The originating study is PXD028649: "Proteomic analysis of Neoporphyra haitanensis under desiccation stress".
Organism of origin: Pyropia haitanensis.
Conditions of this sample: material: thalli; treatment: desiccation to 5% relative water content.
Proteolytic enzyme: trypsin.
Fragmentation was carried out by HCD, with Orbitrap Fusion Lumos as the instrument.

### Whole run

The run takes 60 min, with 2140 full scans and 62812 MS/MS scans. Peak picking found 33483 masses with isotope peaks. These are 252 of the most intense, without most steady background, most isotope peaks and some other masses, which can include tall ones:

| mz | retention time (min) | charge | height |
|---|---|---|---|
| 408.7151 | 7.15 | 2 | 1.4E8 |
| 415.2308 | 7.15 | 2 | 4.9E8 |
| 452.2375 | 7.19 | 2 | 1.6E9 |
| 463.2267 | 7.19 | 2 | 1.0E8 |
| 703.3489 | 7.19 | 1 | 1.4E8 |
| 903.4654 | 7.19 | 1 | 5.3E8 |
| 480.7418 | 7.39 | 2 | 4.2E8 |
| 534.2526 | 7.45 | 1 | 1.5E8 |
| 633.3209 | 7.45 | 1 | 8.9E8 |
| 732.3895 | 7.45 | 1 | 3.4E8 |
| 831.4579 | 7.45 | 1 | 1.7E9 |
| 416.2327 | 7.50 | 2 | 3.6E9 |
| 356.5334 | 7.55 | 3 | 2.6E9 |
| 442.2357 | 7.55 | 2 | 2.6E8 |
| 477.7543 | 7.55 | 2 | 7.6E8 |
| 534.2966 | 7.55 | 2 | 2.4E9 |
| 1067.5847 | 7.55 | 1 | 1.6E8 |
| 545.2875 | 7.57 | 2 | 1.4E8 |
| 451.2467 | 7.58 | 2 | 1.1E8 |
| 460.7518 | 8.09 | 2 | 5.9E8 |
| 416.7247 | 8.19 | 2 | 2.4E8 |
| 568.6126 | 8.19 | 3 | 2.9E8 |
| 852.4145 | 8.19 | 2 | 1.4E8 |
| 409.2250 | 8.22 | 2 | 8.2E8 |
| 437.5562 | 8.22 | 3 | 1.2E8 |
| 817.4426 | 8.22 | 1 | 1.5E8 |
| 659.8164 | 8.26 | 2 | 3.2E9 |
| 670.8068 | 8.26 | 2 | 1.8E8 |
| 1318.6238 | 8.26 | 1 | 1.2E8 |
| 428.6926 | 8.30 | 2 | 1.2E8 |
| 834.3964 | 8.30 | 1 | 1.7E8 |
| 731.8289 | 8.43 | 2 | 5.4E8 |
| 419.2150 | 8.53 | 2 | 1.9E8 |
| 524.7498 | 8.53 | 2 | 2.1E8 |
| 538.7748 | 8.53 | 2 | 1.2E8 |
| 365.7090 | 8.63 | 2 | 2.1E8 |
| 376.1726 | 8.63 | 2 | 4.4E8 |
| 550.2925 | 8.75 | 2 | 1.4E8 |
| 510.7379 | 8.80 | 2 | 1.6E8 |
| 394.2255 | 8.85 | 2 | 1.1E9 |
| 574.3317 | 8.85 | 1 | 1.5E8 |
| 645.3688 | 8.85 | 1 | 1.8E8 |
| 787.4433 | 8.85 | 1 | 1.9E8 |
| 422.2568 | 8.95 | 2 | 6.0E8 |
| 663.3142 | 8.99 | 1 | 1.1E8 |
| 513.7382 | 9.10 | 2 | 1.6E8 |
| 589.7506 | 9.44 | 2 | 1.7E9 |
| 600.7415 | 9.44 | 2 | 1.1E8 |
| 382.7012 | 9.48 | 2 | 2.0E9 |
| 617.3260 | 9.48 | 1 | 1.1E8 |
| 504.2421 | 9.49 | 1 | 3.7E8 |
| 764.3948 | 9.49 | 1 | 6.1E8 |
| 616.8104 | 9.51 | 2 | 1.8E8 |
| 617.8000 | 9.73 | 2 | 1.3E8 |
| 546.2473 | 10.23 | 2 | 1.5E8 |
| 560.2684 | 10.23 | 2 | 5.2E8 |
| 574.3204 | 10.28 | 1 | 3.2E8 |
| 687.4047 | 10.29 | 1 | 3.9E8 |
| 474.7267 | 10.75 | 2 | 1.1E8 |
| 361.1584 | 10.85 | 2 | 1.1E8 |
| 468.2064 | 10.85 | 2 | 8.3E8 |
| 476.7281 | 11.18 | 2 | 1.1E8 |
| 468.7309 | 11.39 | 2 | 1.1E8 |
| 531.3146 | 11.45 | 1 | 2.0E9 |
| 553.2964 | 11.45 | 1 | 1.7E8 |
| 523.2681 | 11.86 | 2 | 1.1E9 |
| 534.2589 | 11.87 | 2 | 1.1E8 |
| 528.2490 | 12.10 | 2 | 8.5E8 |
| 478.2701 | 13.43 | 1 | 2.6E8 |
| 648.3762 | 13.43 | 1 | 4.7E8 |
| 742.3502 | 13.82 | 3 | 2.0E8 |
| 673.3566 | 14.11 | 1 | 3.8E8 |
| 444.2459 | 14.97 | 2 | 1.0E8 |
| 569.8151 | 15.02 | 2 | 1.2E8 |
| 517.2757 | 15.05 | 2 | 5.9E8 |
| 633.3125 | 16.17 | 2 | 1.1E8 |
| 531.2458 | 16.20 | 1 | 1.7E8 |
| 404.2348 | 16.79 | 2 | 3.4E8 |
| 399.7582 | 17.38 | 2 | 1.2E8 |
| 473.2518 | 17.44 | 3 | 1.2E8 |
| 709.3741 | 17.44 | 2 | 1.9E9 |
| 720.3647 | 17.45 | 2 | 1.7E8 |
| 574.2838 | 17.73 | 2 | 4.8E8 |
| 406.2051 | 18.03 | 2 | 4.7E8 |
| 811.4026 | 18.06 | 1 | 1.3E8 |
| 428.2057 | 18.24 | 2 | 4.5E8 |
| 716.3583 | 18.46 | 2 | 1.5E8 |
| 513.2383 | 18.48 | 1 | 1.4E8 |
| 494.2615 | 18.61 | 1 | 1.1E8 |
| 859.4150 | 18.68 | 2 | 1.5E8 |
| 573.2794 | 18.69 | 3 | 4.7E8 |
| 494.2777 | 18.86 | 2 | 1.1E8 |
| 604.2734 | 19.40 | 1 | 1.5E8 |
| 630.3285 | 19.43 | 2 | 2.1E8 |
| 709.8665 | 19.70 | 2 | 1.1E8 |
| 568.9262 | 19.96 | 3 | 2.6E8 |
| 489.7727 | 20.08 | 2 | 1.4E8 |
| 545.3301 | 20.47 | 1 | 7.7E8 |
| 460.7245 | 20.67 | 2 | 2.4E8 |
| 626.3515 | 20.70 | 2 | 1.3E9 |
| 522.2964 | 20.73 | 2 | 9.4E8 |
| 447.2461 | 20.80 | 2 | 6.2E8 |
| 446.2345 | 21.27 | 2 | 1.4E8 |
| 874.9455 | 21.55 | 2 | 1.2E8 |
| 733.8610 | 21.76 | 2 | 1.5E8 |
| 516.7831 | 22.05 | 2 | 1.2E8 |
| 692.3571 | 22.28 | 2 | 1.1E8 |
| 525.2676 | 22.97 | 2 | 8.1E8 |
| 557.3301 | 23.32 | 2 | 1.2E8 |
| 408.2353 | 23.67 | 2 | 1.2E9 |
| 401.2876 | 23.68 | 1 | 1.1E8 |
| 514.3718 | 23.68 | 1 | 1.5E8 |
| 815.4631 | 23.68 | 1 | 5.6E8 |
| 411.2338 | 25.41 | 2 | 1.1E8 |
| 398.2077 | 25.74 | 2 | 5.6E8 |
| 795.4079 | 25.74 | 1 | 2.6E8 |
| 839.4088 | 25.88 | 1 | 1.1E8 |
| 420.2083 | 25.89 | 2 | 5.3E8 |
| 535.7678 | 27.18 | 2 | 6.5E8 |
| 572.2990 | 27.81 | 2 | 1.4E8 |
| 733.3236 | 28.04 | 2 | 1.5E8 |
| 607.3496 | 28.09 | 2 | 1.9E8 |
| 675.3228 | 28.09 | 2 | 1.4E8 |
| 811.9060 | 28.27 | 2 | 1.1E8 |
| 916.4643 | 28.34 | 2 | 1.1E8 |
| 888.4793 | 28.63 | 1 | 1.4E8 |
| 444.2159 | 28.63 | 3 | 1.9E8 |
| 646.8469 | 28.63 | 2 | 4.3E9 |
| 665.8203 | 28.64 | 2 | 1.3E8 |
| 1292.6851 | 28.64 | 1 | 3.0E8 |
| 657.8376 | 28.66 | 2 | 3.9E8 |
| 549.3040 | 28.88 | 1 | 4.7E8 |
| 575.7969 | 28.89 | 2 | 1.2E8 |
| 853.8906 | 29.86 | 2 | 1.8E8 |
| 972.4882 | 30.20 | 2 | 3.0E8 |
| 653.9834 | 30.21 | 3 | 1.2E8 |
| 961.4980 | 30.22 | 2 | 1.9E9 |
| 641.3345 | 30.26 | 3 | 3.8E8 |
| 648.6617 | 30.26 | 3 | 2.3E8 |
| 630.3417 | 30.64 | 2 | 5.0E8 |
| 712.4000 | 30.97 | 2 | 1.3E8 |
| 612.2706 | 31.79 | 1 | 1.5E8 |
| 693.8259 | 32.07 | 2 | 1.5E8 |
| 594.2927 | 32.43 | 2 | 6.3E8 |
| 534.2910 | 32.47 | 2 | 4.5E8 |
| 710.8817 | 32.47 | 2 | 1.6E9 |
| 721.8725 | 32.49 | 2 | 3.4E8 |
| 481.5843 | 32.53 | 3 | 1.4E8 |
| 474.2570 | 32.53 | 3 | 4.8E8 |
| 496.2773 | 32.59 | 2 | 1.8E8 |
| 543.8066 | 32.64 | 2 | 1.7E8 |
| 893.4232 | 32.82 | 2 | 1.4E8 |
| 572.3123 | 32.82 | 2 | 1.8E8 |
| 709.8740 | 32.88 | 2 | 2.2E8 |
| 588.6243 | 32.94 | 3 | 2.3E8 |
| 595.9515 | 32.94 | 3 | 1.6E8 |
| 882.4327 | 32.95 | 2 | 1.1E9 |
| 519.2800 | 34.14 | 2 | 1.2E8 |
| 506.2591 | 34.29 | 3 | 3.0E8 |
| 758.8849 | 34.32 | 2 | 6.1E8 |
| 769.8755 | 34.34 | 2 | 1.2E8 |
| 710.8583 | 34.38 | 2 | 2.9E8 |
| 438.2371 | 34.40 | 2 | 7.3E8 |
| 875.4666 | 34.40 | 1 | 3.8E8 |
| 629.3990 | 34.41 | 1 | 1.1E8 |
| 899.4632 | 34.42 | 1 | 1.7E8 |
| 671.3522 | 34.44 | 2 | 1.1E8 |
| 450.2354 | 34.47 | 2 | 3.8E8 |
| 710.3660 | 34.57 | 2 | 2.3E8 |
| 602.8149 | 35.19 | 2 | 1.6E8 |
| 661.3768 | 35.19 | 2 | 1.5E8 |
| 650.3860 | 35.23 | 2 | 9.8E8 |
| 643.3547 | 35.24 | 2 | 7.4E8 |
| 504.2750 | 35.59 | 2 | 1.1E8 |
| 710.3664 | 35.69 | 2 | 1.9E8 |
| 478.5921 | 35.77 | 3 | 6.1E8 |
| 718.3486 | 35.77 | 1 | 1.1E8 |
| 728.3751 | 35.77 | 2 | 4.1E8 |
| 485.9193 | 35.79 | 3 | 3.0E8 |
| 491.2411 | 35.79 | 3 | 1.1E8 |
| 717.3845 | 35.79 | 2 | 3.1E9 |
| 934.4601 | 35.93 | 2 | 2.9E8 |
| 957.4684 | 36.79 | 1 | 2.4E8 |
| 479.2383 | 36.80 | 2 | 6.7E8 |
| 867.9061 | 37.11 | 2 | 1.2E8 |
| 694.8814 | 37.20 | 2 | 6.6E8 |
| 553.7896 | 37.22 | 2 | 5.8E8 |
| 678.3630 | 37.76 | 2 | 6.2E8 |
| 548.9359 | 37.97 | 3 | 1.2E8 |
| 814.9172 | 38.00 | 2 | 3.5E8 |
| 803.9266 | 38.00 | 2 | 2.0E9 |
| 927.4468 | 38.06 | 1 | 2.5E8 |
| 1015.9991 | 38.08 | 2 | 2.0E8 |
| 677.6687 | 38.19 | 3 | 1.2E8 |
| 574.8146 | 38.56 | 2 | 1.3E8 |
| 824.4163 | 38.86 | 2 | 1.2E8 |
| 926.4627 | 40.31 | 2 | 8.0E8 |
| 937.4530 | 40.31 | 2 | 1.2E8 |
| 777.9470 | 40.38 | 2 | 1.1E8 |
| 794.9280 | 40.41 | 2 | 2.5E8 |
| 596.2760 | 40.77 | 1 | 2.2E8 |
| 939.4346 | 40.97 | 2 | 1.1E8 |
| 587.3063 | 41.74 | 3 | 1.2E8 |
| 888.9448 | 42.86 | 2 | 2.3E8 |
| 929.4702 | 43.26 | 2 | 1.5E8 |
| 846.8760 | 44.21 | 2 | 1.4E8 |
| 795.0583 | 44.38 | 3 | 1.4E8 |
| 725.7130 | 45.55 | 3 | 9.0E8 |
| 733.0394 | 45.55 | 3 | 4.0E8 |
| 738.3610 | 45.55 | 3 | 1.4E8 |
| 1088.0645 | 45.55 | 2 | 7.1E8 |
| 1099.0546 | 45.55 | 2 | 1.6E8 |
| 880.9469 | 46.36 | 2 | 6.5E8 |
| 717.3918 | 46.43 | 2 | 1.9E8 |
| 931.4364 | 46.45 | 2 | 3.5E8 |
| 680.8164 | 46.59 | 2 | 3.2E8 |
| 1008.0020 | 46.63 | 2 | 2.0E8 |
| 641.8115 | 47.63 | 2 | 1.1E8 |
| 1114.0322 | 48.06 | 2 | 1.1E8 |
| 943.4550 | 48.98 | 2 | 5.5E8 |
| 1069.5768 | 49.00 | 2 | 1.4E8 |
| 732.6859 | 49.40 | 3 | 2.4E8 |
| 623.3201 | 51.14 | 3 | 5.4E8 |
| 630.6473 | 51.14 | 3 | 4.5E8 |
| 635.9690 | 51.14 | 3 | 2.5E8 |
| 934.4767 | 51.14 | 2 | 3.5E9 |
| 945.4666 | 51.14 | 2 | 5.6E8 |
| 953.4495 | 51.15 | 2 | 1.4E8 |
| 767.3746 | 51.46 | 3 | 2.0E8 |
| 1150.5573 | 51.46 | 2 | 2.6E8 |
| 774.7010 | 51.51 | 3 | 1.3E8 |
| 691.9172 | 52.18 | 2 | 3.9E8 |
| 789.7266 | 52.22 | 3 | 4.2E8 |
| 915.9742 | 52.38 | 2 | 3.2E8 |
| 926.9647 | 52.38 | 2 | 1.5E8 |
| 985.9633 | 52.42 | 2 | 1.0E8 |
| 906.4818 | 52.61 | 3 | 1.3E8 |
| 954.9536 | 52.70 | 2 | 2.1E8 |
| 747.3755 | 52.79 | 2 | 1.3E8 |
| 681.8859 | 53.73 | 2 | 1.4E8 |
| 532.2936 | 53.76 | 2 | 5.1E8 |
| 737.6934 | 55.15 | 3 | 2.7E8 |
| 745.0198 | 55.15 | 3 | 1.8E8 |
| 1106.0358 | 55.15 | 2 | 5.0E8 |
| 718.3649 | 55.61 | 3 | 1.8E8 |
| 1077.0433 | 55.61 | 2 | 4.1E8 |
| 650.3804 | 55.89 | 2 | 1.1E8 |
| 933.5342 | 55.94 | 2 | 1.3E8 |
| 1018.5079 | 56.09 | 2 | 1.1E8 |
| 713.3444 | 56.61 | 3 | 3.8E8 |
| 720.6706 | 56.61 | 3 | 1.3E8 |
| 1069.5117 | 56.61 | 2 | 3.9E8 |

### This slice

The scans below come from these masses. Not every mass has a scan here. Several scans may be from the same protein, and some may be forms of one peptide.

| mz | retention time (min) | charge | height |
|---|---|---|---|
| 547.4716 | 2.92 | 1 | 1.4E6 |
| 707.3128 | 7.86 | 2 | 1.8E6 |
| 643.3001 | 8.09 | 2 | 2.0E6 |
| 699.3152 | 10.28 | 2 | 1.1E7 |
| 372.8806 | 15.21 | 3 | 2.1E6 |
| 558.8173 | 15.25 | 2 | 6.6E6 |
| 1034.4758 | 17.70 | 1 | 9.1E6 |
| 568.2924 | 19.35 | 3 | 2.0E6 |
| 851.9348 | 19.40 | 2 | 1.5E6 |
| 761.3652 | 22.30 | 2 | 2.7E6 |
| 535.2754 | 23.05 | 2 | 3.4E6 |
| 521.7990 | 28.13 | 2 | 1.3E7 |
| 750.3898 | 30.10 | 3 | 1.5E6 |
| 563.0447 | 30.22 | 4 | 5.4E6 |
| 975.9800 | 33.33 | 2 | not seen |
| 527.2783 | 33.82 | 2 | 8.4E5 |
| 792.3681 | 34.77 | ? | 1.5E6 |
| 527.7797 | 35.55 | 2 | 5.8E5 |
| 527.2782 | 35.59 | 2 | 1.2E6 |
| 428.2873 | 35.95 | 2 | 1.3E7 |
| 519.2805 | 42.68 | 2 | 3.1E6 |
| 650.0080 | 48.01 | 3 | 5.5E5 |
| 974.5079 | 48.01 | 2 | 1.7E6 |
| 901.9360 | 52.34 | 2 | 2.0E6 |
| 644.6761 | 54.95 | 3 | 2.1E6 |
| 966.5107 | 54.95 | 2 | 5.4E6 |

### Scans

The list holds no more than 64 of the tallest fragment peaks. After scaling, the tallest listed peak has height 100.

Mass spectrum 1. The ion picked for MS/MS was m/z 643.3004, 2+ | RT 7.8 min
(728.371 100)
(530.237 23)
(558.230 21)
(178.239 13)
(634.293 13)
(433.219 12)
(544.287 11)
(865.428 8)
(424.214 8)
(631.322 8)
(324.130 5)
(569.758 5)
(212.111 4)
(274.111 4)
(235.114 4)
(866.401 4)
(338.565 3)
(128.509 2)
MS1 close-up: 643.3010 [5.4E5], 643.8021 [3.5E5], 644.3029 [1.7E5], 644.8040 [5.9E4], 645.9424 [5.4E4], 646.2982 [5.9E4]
Potential peptides:
1. FSGEHPSPGGSAR 90%
Source protein: Uncharacterized protein (I4F81_005438, A0ACC3BYT9, Pyropia yezoensis)
Peak annotations: 728.37 is y8+, 530.24 is a5+, 558.23 is b5+, 634.29 is precursor-H2O++, 433.22 is y9++, 544.29 is y6+, 865.43 is y9+, 424.21 is y9-H2O++, 631.32 is y7+, 324.13 is int GEH, 569.76 is y12++

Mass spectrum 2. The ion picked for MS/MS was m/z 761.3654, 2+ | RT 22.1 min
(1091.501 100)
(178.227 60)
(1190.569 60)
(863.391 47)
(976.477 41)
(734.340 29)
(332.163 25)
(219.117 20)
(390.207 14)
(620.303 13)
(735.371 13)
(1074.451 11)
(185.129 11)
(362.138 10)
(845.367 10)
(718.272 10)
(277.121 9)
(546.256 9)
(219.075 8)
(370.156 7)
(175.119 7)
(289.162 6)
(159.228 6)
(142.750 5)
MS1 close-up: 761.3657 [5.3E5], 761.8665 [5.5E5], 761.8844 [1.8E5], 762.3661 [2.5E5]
Potential peptides:
1. LAM(ox)VDLENTETNR 99%
Source protein: Uncharacterized protein (I4F81_005438, A0ACC3BYT9, Pyropia yezoensis)
Peak annotations: 1091.50 is y9+, 1190.57 is y10+, 863.39 is y7+, 976.48 is y8+, 734.34 is y6+, 332.16 is b3+, 390.21 is y3+, 620.30 is y5+, 185.13 is b2+, 362.14 is int M(ox)VD, 845.37 is y7-H2O+, 546.26 is b5+, 175.12 is y1+, 289.16 is y2+

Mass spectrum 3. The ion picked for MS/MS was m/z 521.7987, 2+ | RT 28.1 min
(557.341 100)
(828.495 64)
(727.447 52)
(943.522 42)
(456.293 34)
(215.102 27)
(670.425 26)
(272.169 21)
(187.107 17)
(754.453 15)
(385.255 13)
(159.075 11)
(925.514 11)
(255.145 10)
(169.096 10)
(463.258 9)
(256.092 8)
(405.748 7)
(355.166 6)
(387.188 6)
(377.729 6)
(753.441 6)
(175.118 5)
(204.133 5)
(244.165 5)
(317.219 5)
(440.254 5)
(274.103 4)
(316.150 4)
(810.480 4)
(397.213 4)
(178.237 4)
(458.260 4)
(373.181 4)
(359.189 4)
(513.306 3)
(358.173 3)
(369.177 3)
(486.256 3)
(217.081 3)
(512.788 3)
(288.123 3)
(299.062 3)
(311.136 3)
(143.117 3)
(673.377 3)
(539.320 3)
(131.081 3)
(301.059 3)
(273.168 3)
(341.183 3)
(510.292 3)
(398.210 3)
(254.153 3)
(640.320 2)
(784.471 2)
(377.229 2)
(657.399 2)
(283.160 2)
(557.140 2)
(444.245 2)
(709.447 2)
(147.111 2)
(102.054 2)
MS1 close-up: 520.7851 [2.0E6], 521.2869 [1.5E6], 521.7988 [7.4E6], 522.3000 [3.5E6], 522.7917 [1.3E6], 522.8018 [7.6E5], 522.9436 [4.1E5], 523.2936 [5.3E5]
Potential peptides:
1. VDTGLTALPR 99%
Source protein: Uncharacterized protein (I4F81_005438, A0ACC3BYT9, Pyropia yezoensis)
Peak annotations: 557.34 is y5+, 828.50 is y8+, 727.45 is y7+, 943.52 is y9+, 456.29 is y4+, 215.10 is b2+, 670.43 is y6+, 272.17 is y2+, 187.11 is a2+, 385.26 is y3+, 159.08 is int TG, 925.51 is y9-H2O+, 255.15 is y2-NH3+, 463.26 is y9-H2O++, 256.09 is int DTG-H2O, 405.75 is y8-H2O++, 355.17 is b4-H2O+, 387.19 is int DTGL, 175.12 is y1+, 274.10 is int DTG, 316.15 is b3+, 810.48 is y8-H2O+, 458.26 is a5+, 486.26 is b5+, 217.08 is int DT, 512.79 is precursor-H2O++, 131.08 is int TG-CO

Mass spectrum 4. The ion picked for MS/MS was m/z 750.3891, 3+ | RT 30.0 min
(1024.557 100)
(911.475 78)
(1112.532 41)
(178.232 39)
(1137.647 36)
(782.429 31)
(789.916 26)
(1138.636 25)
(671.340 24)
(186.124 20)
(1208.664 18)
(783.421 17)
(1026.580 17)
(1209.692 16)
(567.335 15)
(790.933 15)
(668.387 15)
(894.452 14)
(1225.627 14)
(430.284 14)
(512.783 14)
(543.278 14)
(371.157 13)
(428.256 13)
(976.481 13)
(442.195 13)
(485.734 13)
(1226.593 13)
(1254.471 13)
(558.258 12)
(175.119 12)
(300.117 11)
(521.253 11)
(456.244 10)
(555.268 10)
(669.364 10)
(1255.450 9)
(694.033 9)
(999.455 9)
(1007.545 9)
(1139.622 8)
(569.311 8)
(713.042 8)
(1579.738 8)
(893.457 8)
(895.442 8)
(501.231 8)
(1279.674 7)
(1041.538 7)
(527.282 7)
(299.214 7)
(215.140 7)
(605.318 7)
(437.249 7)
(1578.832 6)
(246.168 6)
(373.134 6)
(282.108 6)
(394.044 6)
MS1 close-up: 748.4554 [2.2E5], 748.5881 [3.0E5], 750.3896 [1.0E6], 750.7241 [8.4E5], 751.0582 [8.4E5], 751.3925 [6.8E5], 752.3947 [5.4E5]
Potential peptides:
1. IGKEDGAPSDAAILENTHALAR 99%
Source protein: Uncharacterized protein (I4F81_005438, A0ACC3BYT9, Pyropia yezoensis)
Peak annotations: 1024.56 is y9+, 911.48 is y8+, 1112.53 is b12+, 1137.65 is y10+, 782.43 is y7+, 789.92 is y15++, 671.34 is b7+, 186.12 is int GK, 1208.66 is y11+, 567.34 is y5+, 668.39 is y6+, 894.45 is y8-NH3+, 1225.63 is b13+, 430.28 is y4+, 512.78 is y9++, 543.28 is b5+, 371.16 is int APSD, 428.26 is b4+, 442.20 is int PSDAA, 485.73 is b10++, 175.12 is y1+, 521.25 is b11++, 456.24 is y8++, 1007.55 is y9-NH3+, 569.31 is y10++, 893.46 is y8-H2O+, 299.21 is b3+, 1578.83 is y15+

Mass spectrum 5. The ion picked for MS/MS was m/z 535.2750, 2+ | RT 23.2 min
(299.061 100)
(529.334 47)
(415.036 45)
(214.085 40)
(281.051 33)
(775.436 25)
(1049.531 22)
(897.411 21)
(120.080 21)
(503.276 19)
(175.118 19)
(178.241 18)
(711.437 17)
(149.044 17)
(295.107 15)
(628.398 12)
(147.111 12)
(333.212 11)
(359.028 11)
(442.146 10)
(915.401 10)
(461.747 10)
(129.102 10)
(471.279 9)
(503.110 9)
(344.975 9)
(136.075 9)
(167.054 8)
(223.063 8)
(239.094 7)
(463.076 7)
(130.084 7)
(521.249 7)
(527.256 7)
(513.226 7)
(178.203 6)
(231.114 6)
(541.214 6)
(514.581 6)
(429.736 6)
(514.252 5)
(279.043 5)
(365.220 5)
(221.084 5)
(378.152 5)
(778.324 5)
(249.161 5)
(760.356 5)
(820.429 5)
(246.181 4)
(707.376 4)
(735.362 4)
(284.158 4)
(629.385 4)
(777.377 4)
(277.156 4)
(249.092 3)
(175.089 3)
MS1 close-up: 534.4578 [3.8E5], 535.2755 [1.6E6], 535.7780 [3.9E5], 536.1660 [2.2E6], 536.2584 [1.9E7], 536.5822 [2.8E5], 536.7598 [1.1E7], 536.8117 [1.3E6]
Potential peptides:
1. FM(ox)M(ox)VPVSVK 99%
Source protein: Uncharacterized protein (I4F81_003281, A0ACC3BS65, Pyropia yezoensis)
Peak annotations: 529.33 is y5+, 775.44 is y7+, 120.08 is F immonium, 503.28 is precursor-CH4SO++, 711.44 is y7-CH4SO+, 295.11 is b2+, 628.40 is y6+, 147.11 is y1+, 333.21 is y3+, 442.15 is b3+, 461.75 is y8++, 129.10 is y1-H2O+, 130.08 is y1-NH3+, 231.11 is b2-CH4SO+, 541.21 is b4+, 246.18 is y2+, 284.16 is int PVS

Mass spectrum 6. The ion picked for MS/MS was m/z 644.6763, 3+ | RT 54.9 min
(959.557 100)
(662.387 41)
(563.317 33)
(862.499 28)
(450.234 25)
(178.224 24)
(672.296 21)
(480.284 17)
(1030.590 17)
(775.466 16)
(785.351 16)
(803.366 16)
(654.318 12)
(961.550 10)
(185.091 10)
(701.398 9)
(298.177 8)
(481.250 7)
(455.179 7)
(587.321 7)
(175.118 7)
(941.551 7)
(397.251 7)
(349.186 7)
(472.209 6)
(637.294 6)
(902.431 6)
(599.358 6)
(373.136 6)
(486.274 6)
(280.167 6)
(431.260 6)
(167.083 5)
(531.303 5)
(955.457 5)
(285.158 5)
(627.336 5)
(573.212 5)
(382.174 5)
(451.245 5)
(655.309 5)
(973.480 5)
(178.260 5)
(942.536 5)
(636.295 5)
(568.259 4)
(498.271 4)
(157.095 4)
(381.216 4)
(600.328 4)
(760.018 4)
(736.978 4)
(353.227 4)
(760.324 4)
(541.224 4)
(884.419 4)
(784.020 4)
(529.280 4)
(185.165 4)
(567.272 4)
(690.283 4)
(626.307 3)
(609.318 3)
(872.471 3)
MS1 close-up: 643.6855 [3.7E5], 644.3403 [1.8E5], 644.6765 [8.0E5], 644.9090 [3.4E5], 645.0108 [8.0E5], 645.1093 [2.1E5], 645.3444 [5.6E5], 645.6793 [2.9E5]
Potential peptides: no confident match

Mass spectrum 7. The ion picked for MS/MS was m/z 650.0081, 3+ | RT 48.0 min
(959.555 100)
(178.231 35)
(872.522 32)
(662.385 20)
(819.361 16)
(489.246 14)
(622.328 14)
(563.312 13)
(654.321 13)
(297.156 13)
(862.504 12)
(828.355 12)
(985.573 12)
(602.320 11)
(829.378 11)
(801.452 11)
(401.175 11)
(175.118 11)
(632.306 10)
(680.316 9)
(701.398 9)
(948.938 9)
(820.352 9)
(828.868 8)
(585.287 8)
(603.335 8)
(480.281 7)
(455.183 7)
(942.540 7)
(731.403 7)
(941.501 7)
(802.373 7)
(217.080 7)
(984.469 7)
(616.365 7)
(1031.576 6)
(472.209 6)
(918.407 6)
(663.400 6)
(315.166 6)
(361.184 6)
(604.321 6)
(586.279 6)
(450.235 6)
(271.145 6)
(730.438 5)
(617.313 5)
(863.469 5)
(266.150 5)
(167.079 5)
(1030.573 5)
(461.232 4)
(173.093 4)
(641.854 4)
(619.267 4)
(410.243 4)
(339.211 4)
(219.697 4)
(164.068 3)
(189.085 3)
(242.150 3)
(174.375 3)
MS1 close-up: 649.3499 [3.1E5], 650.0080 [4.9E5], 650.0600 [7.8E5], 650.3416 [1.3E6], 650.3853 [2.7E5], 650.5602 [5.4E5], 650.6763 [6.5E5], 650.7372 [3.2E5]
Potential peptides: unknown

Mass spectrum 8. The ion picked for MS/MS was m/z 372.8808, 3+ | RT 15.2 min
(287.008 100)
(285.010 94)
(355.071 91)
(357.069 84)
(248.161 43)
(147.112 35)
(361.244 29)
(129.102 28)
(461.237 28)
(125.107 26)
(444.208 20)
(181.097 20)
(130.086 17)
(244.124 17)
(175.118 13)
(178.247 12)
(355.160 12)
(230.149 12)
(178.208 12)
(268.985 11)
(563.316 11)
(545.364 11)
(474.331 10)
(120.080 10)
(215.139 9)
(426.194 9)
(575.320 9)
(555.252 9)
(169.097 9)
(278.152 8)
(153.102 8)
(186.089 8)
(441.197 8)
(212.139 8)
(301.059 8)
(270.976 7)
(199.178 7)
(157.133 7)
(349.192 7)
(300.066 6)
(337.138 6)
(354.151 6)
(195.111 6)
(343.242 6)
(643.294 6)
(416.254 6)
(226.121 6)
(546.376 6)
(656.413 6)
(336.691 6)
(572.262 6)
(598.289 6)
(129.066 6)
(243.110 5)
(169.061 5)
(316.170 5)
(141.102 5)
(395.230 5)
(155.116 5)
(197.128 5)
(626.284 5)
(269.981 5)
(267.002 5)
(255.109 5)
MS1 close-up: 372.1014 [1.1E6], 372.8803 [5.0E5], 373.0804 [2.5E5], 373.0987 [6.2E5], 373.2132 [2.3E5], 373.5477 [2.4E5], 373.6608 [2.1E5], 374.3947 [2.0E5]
Potential peptides:
1. KDEAQALLTK 99%
Source protein: Uncharacterized protein (I4F81_005438, A0ACC3BYT9, Pyropia yezoensis)
Peak annotations: 248.16 is y2+, 147.11 is y1+, 361.24 is y3+, 129.10 is y1-H2O+, 444.21 is b4+, 130.09 is y1-NH3+, 244.12 is b2+, 355.16 is b3-H2O+, 230.15 is y2-H2O+, 545.36 is y5+, 474.33 is y4+, 426.19 is b4-H2O+, 643.29 is b6+, 226.12 is b2-H2O+, 572.26 is b5+, 626.28 is b6-NH3+

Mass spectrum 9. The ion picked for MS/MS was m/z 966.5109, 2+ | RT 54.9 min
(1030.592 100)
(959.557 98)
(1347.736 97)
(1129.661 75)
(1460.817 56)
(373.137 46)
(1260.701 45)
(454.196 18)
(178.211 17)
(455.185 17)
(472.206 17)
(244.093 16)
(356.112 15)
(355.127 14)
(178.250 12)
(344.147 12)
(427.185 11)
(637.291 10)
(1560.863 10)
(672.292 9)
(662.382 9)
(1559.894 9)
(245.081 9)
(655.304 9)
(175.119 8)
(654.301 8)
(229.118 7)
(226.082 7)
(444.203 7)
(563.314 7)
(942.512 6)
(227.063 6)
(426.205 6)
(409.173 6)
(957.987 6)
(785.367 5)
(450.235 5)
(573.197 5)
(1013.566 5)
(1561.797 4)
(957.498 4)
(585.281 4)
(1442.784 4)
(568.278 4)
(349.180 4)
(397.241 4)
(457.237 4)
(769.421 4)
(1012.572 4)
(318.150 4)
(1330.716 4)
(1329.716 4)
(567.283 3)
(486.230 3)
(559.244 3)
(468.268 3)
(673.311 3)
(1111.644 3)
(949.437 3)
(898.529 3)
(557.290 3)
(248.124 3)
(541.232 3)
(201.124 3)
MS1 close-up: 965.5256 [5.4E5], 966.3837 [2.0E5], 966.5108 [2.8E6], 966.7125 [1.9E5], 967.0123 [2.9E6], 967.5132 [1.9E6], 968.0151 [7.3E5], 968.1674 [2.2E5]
Potential peptides: unassigned

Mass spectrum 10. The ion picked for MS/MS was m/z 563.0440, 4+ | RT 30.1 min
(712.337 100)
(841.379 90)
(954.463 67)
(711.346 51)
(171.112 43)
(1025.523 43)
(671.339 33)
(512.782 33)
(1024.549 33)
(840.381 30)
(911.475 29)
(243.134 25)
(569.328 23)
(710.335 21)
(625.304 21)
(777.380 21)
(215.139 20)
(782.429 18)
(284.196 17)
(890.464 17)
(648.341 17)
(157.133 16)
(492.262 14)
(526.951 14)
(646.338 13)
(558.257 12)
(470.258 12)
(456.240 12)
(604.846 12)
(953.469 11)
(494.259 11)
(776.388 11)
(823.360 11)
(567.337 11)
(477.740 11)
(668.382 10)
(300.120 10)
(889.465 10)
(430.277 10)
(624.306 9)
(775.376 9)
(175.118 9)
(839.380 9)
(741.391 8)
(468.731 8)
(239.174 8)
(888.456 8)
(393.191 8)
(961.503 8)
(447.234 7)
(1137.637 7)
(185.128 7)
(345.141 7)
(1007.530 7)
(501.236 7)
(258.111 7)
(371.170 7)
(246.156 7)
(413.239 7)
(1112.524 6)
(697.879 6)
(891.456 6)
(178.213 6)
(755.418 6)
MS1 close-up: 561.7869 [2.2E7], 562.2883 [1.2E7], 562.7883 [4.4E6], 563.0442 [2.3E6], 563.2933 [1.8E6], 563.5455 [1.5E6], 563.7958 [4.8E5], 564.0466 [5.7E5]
Same neutral mass as scan 4, in a different charge state and at about the same time. Shared peaks include that scan's y5+, y6+, y7+, y8+, y8++, y9+, y9++ and y10+.
Potential peptides:
1. IGKEDGAPSDAAILENTHALAR 99%
Source protein: Uncharacterized protein (I4F81_005438, A0ACC3BYT9, Pyropia yezoensis)
Peak annotations: 171.11 is b2+, 671.34 is b7+, 512.78 is y9++, 1024.55 is y9+, 911.48 is y8+, 569.33 is y10++, 782.43 is y7+, 526.95 is y15+++, 456.24 is y8++, 604.85 is y11++, 567.34 is y5+, 668.38 is y6+, 300.12 is int PSD, 430.28 is y4+, 175.12 is y1+, 741.39 is y14++, 447.23 is y8-H2O++, 1137.64 is y10+, 345.14 is int ENT, 1007.53 is y9-NH3+, 258.11 is int DAA, 246.16 is y2+, 1112.52 is b12+, 697.88 is y13++
Probably co-isolated: VALESMVM(ox)AR, 2+, precursor 561.79. Ions: 284.20 is b3+, 393.19 is y3+, 413.24 is b4+, 492.26 is y4+, 710.34 is y6+, 839.38 is y7+

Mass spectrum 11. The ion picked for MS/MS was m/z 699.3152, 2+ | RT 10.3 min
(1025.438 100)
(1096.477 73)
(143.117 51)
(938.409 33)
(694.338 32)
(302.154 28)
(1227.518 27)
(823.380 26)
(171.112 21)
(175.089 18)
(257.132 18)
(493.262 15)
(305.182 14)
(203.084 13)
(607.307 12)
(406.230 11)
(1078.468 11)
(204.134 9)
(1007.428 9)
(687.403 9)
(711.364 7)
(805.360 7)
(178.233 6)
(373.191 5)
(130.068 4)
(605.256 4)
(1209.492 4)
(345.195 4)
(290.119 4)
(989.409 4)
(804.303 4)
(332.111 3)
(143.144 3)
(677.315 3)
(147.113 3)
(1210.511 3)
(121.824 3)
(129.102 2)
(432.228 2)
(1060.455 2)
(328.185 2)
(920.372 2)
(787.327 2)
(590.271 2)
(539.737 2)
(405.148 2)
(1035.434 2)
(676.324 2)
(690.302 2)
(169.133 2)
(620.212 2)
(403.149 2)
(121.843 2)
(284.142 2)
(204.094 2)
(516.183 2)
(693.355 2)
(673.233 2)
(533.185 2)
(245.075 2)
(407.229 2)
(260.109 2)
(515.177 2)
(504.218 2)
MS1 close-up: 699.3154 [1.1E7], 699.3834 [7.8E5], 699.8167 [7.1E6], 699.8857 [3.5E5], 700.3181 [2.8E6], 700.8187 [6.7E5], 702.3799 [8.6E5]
Potential peptides:
1. GIMASDESNSTTGK 99%
Source protein: Uncharacterized protein (I4F81_005438, A0ACC3BYT9, Pyropia yezoensis)
Peak annotations: 1025.44 is y10+, 1096.48 is y11+, 143.12 is a2+, 938.41 is y9+, 694.34 is y7+, 302.15 is b3+, 1227.52 is y12+, 823.38 is y8+, 171.11 is b2+, 175.09 is int MA-CO, 493.26 is y5+, 305.18 is y3+, 203.08 is int MA, 607.31 is y6+, 406.23 is y4+, 1078.47 is y11-H2O+, 204.13 is y2+, 1007.43 is y10-H2O+, 373.19 is b4+, 605.26 is y12-H2O++, 345.20 is a4+, 290.12 is int MAS, 332.11 is int SDE, 677.32 is y7-NH3+, 147.11 is y1+, 129.10 is y1-H2O+, 539.74 is y11-H2O++, 676.32 is y7-H2O+, 403.15 is int ASDE, 284.14 is b3-H2O+, 245.08 is int DE, 504.22 is y10-H2O++

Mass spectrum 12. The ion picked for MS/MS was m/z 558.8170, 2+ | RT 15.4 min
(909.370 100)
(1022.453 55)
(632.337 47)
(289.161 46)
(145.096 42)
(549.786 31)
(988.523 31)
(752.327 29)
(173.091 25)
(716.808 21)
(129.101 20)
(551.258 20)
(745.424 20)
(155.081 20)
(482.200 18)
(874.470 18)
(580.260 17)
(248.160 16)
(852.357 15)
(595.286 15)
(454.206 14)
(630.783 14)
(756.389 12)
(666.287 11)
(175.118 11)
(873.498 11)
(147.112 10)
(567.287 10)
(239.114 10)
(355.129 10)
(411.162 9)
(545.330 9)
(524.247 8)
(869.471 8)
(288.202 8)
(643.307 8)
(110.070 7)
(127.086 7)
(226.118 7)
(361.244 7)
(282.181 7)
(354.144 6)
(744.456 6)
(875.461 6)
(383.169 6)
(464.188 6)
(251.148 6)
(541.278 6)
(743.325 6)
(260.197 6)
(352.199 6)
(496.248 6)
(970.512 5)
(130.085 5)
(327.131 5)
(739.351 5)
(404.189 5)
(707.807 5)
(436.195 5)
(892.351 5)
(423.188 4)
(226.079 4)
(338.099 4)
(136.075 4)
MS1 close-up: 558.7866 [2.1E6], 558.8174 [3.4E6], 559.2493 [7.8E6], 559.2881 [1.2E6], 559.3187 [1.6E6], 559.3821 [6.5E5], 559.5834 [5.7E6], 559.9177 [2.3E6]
The same neutral mass as scan 8, in a different charge state and at about the same time. Shared peaks include that scan's b6+, y1+, y2+ and y3+.
Potential peptides:
1. KDEAQALLTK 90%
Source protein: Uncharacterized protein (I4F81_005438, A0ACC3BYT9, Pyropia yezoensis)
Peak annotations: 988.52 is y9+, 129.10 is y1-H2O+, 248.16 is y2+, 756.39 is b7+, 873.50 is y8+, 147.11 is y1+, 869.47 is b8+, 643.31 is b6+, 226.12 is b2-H2O+, 361.24 is y3+, 744.46 is y7+, 970.51 is b9+, 130.09 is y1-NH3+, 739.35 is b7-NH3+

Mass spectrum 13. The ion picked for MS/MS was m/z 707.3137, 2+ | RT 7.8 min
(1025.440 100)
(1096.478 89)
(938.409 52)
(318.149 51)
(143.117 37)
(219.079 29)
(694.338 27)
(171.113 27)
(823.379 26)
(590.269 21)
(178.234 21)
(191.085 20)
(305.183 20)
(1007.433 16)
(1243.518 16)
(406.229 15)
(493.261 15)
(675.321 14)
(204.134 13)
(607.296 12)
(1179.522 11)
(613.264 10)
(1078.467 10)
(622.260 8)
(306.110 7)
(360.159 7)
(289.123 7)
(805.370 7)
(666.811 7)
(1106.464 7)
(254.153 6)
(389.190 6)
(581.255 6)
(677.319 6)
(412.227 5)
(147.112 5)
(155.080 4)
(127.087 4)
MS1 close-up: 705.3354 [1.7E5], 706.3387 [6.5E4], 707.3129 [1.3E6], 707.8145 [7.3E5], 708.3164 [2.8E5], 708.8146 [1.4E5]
Relative to scan 11, this peptide measures about 16.00 Da heavier. Recurring here: scan 11's y3+, y4+, y5+, y7+, y8+, y9+, y10+ and y11+. Moved by the same mass: scan 11's b3+ to 318.15, b4+ to 389.19, y12+ to 1243.52.
Potential peptides:
1. GIM(ox)ASDESNSTTGK 99%
Source protein: Uncharacterized protein (I4F81_005438, A0ACC3BYT9, Pyropia yezoensis)
Peak annotations: 1025.44 is y10+, 1096.48 is y11+, 938.41 is y9+, 318.15 is b3+, 143.12 is a2+, 219.08 is int M(ox)A, 694.34 is y7+, 171.11 is b2+, 823.38 is y8+, 191.09 is int M(ox)A-CO, 305.18 is y3+, 1007.43 is y10-H2O+, 1243.52 is y12+, 406.23 is y4+, 493.26 is y5+, 204.13 is y2+, 1179.52 is y12-CH4SO+, 1078.47 is y11-H2O+, 622.26 is y12++, 306.11 is int M(ox)AS, 805.37 is y8-H2O+, 389.19 is b4+, 677.32 is y7-NH3+, 147.11 is y1+

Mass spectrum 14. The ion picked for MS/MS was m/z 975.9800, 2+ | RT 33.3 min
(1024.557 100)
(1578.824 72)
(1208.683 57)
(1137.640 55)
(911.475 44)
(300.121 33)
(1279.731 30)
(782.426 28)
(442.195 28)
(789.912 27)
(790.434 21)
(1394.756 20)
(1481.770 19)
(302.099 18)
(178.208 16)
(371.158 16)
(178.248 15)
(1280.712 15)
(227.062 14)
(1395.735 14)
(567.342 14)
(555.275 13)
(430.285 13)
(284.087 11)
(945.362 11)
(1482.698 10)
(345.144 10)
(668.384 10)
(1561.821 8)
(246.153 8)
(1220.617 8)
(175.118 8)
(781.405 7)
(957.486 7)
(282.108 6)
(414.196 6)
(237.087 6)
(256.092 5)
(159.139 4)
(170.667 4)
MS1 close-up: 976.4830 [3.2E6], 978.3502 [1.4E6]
Against scan 4, this peptide measures about 298.20 Da lighter. Recurring here: scan 4's y6+, y7+, y8+, y9+, y10+, y11+, y15+ and y15++.
Potential peptides:
1. EDGAPSDAAILENTHALAR 99%
Source protein: Uncharacterized protein (I4F81_005438, A0ACC3BYT9, Pyropia yezoensis)
Peak annotations: 1024.56 is y9+, 1578.82 is y15+, 1208.68 is y11+, 1137.64 is y10+, 911.48 is y8+, 300.12 is int PSD, 1279.73 is y12+, 782.43 is y7+, 442.20 is int PSDAA, 789.91 is y15++, 1394.76 is y13+, 1481.77 is y14+, 302.10 is b3+, 371.16 is int APSD, 227.06 is b2-H2O+, 567.34 is y5+, 555.28 is int PSDAAI, 430.29 is y4+, 284.09 is b3-H2O+, 668.38 is y6+, 1561.82 is y15-NH3+, 246.15 is y2+, 175.12 is y1+, 781.41 is y15-NH3++, 282.11 is int PSD-H2O

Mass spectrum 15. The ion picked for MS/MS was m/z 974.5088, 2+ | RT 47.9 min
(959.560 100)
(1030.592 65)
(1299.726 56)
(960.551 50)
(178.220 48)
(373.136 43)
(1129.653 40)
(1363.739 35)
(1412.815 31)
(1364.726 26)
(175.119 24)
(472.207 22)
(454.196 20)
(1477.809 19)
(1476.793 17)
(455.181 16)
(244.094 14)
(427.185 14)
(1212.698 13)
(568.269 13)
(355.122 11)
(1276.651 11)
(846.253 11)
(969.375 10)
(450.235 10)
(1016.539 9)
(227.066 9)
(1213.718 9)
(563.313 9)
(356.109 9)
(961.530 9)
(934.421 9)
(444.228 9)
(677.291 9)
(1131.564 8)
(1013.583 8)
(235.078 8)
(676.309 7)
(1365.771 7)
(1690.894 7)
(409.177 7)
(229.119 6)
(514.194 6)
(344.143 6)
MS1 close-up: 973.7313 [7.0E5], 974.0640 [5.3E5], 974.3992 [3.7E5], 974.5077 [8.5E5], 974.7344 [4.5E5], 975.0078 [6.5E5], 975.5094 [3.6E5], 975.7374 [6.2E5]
Potential peptides: unidentified

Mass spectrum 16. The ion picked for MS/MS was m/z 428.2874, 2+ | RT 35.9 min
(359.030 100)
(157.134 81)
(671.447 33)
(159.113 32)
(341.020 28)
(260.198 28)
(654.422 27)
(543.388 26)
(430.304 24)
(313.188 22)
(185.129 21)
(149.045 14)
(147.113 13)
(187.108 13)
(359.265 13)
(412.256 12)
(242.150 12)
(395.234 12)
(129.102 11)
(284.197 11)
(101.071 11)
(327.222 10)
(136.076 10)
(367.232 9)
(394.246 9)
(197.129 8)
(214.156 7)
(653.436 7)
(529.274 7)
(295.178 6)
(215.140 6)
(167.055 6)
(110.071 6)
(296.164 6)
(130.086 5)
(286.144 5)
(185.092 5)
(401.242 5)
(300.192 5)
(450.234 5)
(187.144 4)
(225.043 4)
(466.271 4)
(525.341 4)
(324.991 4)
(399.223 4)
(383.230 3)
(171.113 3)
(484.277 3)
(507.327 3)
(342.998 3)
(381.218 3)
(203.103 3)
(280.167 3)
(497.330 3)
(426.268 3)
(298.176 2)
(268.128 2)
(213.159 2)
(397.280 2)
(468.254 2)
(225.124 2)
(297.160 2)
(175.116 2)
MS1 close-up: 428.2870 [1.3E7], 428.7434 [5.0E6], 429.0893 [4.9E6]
Potential peptides:
1. ALQIAVLK 99%
Source protein: Uncharacterized protein (I4F81_005438, A0ACC3BYT9, Pyropia yezoensis)
Peak annotations: 157.13 is a2+, 671.45 is y6+, 260.20 is y2+, 654.42 is y6-NH3+, 543.39 is y5+, 430.30 is y4+, 313.19 is b3+, 185.13 is b2+, 147.11 is y1+, 359.27 is y3+, 412.26 is int QIAV, 242.15 is int LQ, 129.10 is y1-H2O+, 284.20 is int IAV, 101.07 is Q immonium, 214.16 is int LQ-CO, 295.18 is b3-H2O+, 296.16 is b3-NH3+, 130.09 is y1-NH3+, 171.11 is int AV, 426.27 is b4+, 213.16 is int VL, 397.28 is int IAVL

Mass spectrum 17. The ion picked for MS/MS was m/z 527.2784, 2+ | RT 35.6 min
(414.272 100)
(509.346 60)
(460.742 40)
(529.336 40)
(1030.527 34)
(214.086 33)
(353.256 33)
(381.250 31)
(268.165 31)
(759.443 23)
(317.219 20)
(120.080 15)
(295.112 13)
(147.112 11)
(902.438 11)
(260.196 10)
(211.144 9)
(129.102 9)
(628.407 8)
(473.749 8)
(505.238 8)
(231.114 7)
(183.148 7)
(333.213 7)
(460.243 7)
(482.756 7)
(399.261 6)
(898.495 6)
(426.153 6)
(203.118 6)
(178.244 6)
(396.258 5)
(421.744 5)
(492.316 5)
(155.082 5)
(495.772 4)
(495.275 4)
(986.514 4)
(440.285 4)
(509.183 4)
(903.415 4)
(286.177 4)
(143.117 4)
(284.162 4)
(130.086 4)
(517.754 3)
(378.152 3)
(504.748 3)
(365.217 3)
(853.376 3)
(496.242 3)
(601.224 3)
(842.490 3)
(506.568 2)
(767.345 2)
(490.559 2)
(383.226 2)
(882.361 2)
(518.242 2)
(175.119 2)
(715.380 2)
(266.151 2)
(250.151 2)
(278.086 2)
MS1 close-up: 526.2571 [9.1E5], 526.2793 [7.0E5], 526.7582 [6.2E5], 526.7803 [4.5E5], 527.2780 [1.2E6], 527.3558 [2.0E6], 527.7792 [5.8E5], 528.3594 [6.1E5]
Compared with scan 5, this peptide measures about 15.99 Da lighter. Shared peaks include that scan's b2+, y1+, y3+, y5+ and y6+. Shifted by that mass: that scan's b3+ to 426.15, y7+ to 759.44.
Potential peptides:
1. FM(ox)MVPVSVK 99%
Source protein: Uncharacterized protein (I4F81_003281, A0ACC3BS65, Pyropia yezoensis)
Peak annotations: 414.27 is y4-H2O+, 529.34 is y5+, 268.17 is int VSV-H2O, 759.44 is y7+, 120.08 is F immonium, 295.11 is b2+, 147.11 is y1+, 129.10 is y1-H2O+, 628.41 is y6+, 231.11 is b2-CH4SO+, 333.21 is y3+, 426.15 is b3+, 286.18 is int VSV, 284.16 is int PVS, 130.09 is y1-NH3+, 378.15 is int M(ox)MV, 383.23 is int VPVS, 266.15 is int PVS-H2O

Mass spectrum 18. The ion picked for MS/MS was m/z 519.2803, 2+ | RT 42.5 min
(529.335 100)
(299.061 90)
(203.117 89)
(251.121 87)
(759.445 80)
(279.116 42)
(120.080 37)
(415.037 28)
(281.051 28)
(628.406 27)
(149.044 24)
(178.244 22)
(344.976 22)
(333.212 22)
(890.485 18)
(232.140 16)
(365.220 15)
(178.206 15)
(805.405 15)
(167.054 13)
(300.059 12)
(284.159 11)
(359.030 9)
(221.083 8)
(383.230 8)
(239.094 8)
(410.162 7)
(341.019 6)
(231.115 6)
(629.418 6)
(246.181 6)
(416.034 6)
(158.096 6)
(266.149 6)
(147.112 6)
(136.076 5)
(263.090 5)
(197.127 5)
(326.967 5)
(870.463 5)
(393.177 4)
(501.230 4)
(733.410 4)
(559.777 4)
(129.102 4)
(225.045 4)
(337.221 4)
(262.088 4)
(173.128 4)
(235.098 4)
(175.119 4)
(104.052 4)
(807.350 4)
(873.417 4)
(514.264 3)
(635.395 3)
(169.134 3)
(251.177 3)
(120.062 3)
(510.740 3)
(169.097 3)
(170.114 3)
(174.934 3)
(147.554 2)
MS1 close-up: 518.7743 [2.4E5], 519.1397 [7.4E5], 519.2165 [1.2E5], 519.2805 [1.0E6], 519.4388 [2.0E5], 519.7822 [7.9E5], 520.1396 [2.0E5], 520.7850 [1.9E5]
Compared with scan 17, the neutral mass is about 16.00 Da lighter. Recurring here: that scan's y1+, y3+, y5+, y6+ and y7+. Shifted by that mass: that scan's b2+ to 279.12, b3+ to 410.16.
Potential peptides:
1. FMMVPVSVK 99%
Source protein: Uncharacterized protein (I4F81_003281, A0ACC3BS65, Pyropia yezoensis)
Peak annotations: 529.34 is y5+, 251.12 is a2+, 759.45 is y7+, 279.12 is b2+, 120.08 is F immonium, 628.41 is y6+, 333.21 is y3+, 890.49 is y8+, 284.16 is int PVS, 383.23 is int VPVS, 410.16 is b3+, 231.12 is int MV, 246.18 is y2+, 266.15 is int PVS-H2O, 147.11 is y1+, 263.09 is int MM, 197.13 is int VP, 129.10 is y1-H2O+, 104.05 is M immonium, 169.13 is int VP-CO

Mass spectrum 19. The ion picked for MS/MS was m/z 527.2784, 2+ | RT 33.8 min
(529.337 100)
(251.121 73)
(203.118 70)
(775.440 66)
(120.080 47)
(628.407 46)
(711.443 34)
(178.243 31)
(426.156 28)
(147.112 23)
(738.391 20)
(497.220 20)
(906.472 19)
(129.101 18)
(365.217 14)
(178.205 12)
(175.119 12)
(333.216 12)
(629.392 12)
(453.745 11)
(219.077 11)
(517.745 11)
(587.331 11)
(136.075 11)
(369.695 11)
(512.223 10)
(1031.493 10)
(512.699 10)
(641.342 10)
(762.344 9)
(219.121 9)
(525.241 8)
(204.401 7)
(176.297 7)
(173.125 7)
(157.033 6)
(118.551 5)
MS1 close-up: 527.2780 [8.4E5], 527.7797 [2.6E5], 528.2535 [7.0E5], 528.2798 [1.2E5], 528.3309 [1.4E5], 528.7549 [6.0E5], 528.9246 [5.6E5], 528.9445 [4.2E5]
The same precursor as scan 17, but 2 min earlier. A modification may sit on another residue here, which would move the fragments between the two sites. Recurring here: that scan's b3+, y1+, y3+, y5+ and y6+.
Potential peptides:
1. FMM(ox)VPVSVK 99%
Source protein: Uncharacterized protein (I4F81_003281, A0ACC3BS65, Pyropia yezoensis)
Peak annotations: 529.34 is y5+, 251.12 is a2+, 775.44 is y7+, 120.08 is F immonium, 628.41 is y6+, 711.44 is y7-CH4SO+, 426.16 is b3+, 147.11 is y1+, 906.47 is y8+, 129.10 is y1-H2O+, 333.22 is y3+, 453.75 is y8++

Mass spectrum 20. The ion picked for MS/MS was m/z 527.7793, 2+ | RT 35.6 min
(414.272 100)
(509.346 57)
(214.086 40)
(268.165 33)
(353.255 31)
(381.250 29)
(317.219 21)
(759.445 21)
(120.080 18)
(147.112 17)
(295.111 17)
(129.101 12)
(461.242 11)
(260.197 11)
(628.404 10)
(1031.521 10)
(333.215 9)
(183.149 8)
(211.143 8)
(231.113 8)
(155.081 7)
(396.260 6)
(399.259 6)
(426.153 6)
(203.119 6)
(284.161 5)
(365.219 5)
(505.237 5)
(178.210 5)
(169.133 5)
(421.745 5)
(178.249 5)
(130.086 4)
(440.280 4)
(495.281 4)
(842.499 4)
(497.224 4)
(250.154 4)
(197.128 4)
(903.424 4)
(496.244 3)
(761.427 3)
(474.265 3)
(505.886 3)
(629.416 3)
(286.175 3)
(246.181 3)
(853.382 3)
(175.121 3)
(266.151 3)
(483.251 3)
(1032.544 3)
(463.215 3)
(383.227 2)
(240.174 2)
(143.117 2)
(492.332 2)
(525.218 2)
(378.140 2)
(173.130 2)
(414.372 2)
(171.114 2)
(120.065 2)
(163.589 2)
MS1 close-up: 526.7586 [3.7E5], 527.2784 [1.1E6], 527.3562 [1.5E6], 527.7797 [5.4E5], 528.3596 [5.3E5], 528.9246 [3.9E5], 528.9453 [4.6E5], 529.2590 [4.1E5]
Potential peptides:
1. FM(ox)MVPVSVK as its M+1 isotope 99%
Source protein: Uncharacterized protein (I4F81_003281, A0ACC3BS65, Pyropia yezoensis)
Peak annotations: 414.27 is y4-H2O+, 268.17 is int VSV-H2O, 759.45 is y7+, 120.08 is F immonium, 147.11 is y1+, 295.11 is b2+, 129.10 is y1-H2O+, 628.40 is y6+, 333.22 is y3+, 231.11 is b2-CH4SO+, 426.15 is b3+, 284.16 is int PVS, 130.09 is y1-NH3+, 495.28 is precursor-CH4SO++, 497.22 is a4+, 286.18 is int VSV, 246.18 is y2+, 266.15 is int PVS-H2O, 383.23 is int VPVS, 525.22 is b4+

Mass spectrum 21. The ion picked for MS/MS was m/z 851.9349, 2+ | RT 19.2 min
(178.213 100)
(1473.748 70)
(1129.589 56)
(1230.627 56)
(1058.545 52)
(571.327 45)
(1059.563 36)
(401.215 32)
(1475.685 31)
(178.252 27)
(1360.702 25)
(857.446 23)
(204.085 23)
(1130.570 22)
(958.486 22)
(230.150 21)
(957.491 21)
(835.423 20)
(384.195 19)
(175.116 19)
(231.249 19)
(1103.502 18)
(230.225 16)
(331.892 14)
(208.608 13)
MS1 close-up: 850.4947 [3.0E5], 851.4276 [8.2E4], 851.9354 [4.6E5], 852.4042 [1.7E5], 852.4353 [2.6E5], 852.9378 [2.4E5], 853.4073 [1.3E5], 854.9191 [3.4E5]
Potential peptides:
1. TKNETATTGLDGLPER 99%
Source protein: Uncharacterized protein (I4F81_005438, A0ACC3BYT9, Pyropia yezoensis)
Peak annotations: 1129.59 is y11+, 1230.63 is y12+, 1058.55 is y10+, 571.33 is y5+, 401.22 is y3+, 958.49 is y9+ iso1, 230.15 is b2+, 957.49 is y9+, 384.20 is y3-NH3+, 175.12 is y1+

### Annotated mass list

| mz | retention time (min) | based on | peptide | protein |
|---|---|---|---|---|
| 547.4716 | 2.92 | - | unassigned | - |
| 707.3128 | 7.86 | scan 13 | GIM(ox)ASDESNSTTGK | Uncharacterized protein (A0ACC3BYT9) |
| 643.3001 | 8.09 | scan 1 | FSGEHPSPGGSAR | Uncharacterized protein (A0ACC3BYT9) |
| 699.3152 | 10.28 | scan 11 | GIMASDESNSTTGK | Uncharacterized protein (A0ACC3BYT9) |
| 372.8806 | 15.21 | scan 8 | KDEAQALLTK | Uncharacterized protein (A0ACC3BYT9) |
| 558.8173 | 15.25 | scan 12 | KDEAQALLTK | Uncharacterized protein (A0ACC3BYT9) |
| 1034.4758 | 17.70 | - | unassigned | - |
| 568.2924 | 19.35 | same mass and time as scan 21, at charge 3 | TKNETATTGLDGLPER | Uncharacterized protein (A0ACC3BYT9) |
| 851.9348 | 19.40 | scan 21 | TKNETATTGLDGLPER | Uncharacterized protein (A0ACC3BYT9) |
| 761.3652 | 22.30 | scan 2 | LAM(ox)VDLENTETNR | Uncharacterized protein (A0ACC3BYT9) |
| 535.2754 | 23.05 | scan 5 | FM(ox)M(ox)VPVSVK | Uncharacterized protein (A0ACC3BS65) |
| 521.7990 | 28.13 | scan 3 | VDTGLTALPR | Uncharacterized protein (A0ACC3BYT9) |
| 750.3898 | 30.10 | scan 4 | IGKEDGAPSDAAILENTHALAR | Uncharacterized protein (A0ACC3BYT9) |
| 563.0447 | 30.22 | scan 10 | IGKEDGAPSDAAILENTHALAR | Uncharacterized protein (A0ACC3BYT9) |
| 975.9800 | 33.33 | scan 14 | EDGAPSDAAILENTHALAR | Uncharacterized protein (A0ACC3BYT9) |
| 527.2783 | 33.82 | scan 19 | FMM(ox)VPVSVK | Uncharacterized protein (A0ACC3BS65) |
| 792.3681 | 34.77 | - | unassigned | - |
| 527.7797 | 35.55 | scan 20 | FM(ox)MVPVSVK as its M+1 isotope | Uncharacterized protein (A0ACC3BS65) |
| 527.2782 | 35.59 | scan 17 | FM(ox)MVPVSVK | Uncharacterized protein (A0ACC3BS65) |
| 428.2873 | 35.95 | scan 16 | ALQIAVLK | Uncharacterized protein (A0ACC3BYT9) |
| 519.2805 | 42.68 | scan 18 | FMMVPVSVK | Uncharacterized protein (A0ACC3BS65) |
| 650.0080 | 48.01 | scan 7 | unassigned | - |
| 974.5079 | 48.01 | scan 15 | unassigned | - |
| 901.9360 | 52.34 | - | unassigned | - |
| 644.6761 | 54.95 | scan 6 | unassigned | - |
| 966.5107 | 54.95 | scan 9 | unassigned | - |

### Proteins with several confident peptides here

- Scans 1, 2, 3, 4, 8, 10, 11, 12, 13, 14, 16 and 21: 9 peptides of Uncharacterized protein (I4F81_005438, A0ACC3BYT9, Pyropia yezoensis). These scans cover residues 79-92, 94-106, 158-183, 203-224, 358-365, 374-383 and 396-408 of its 416 residues.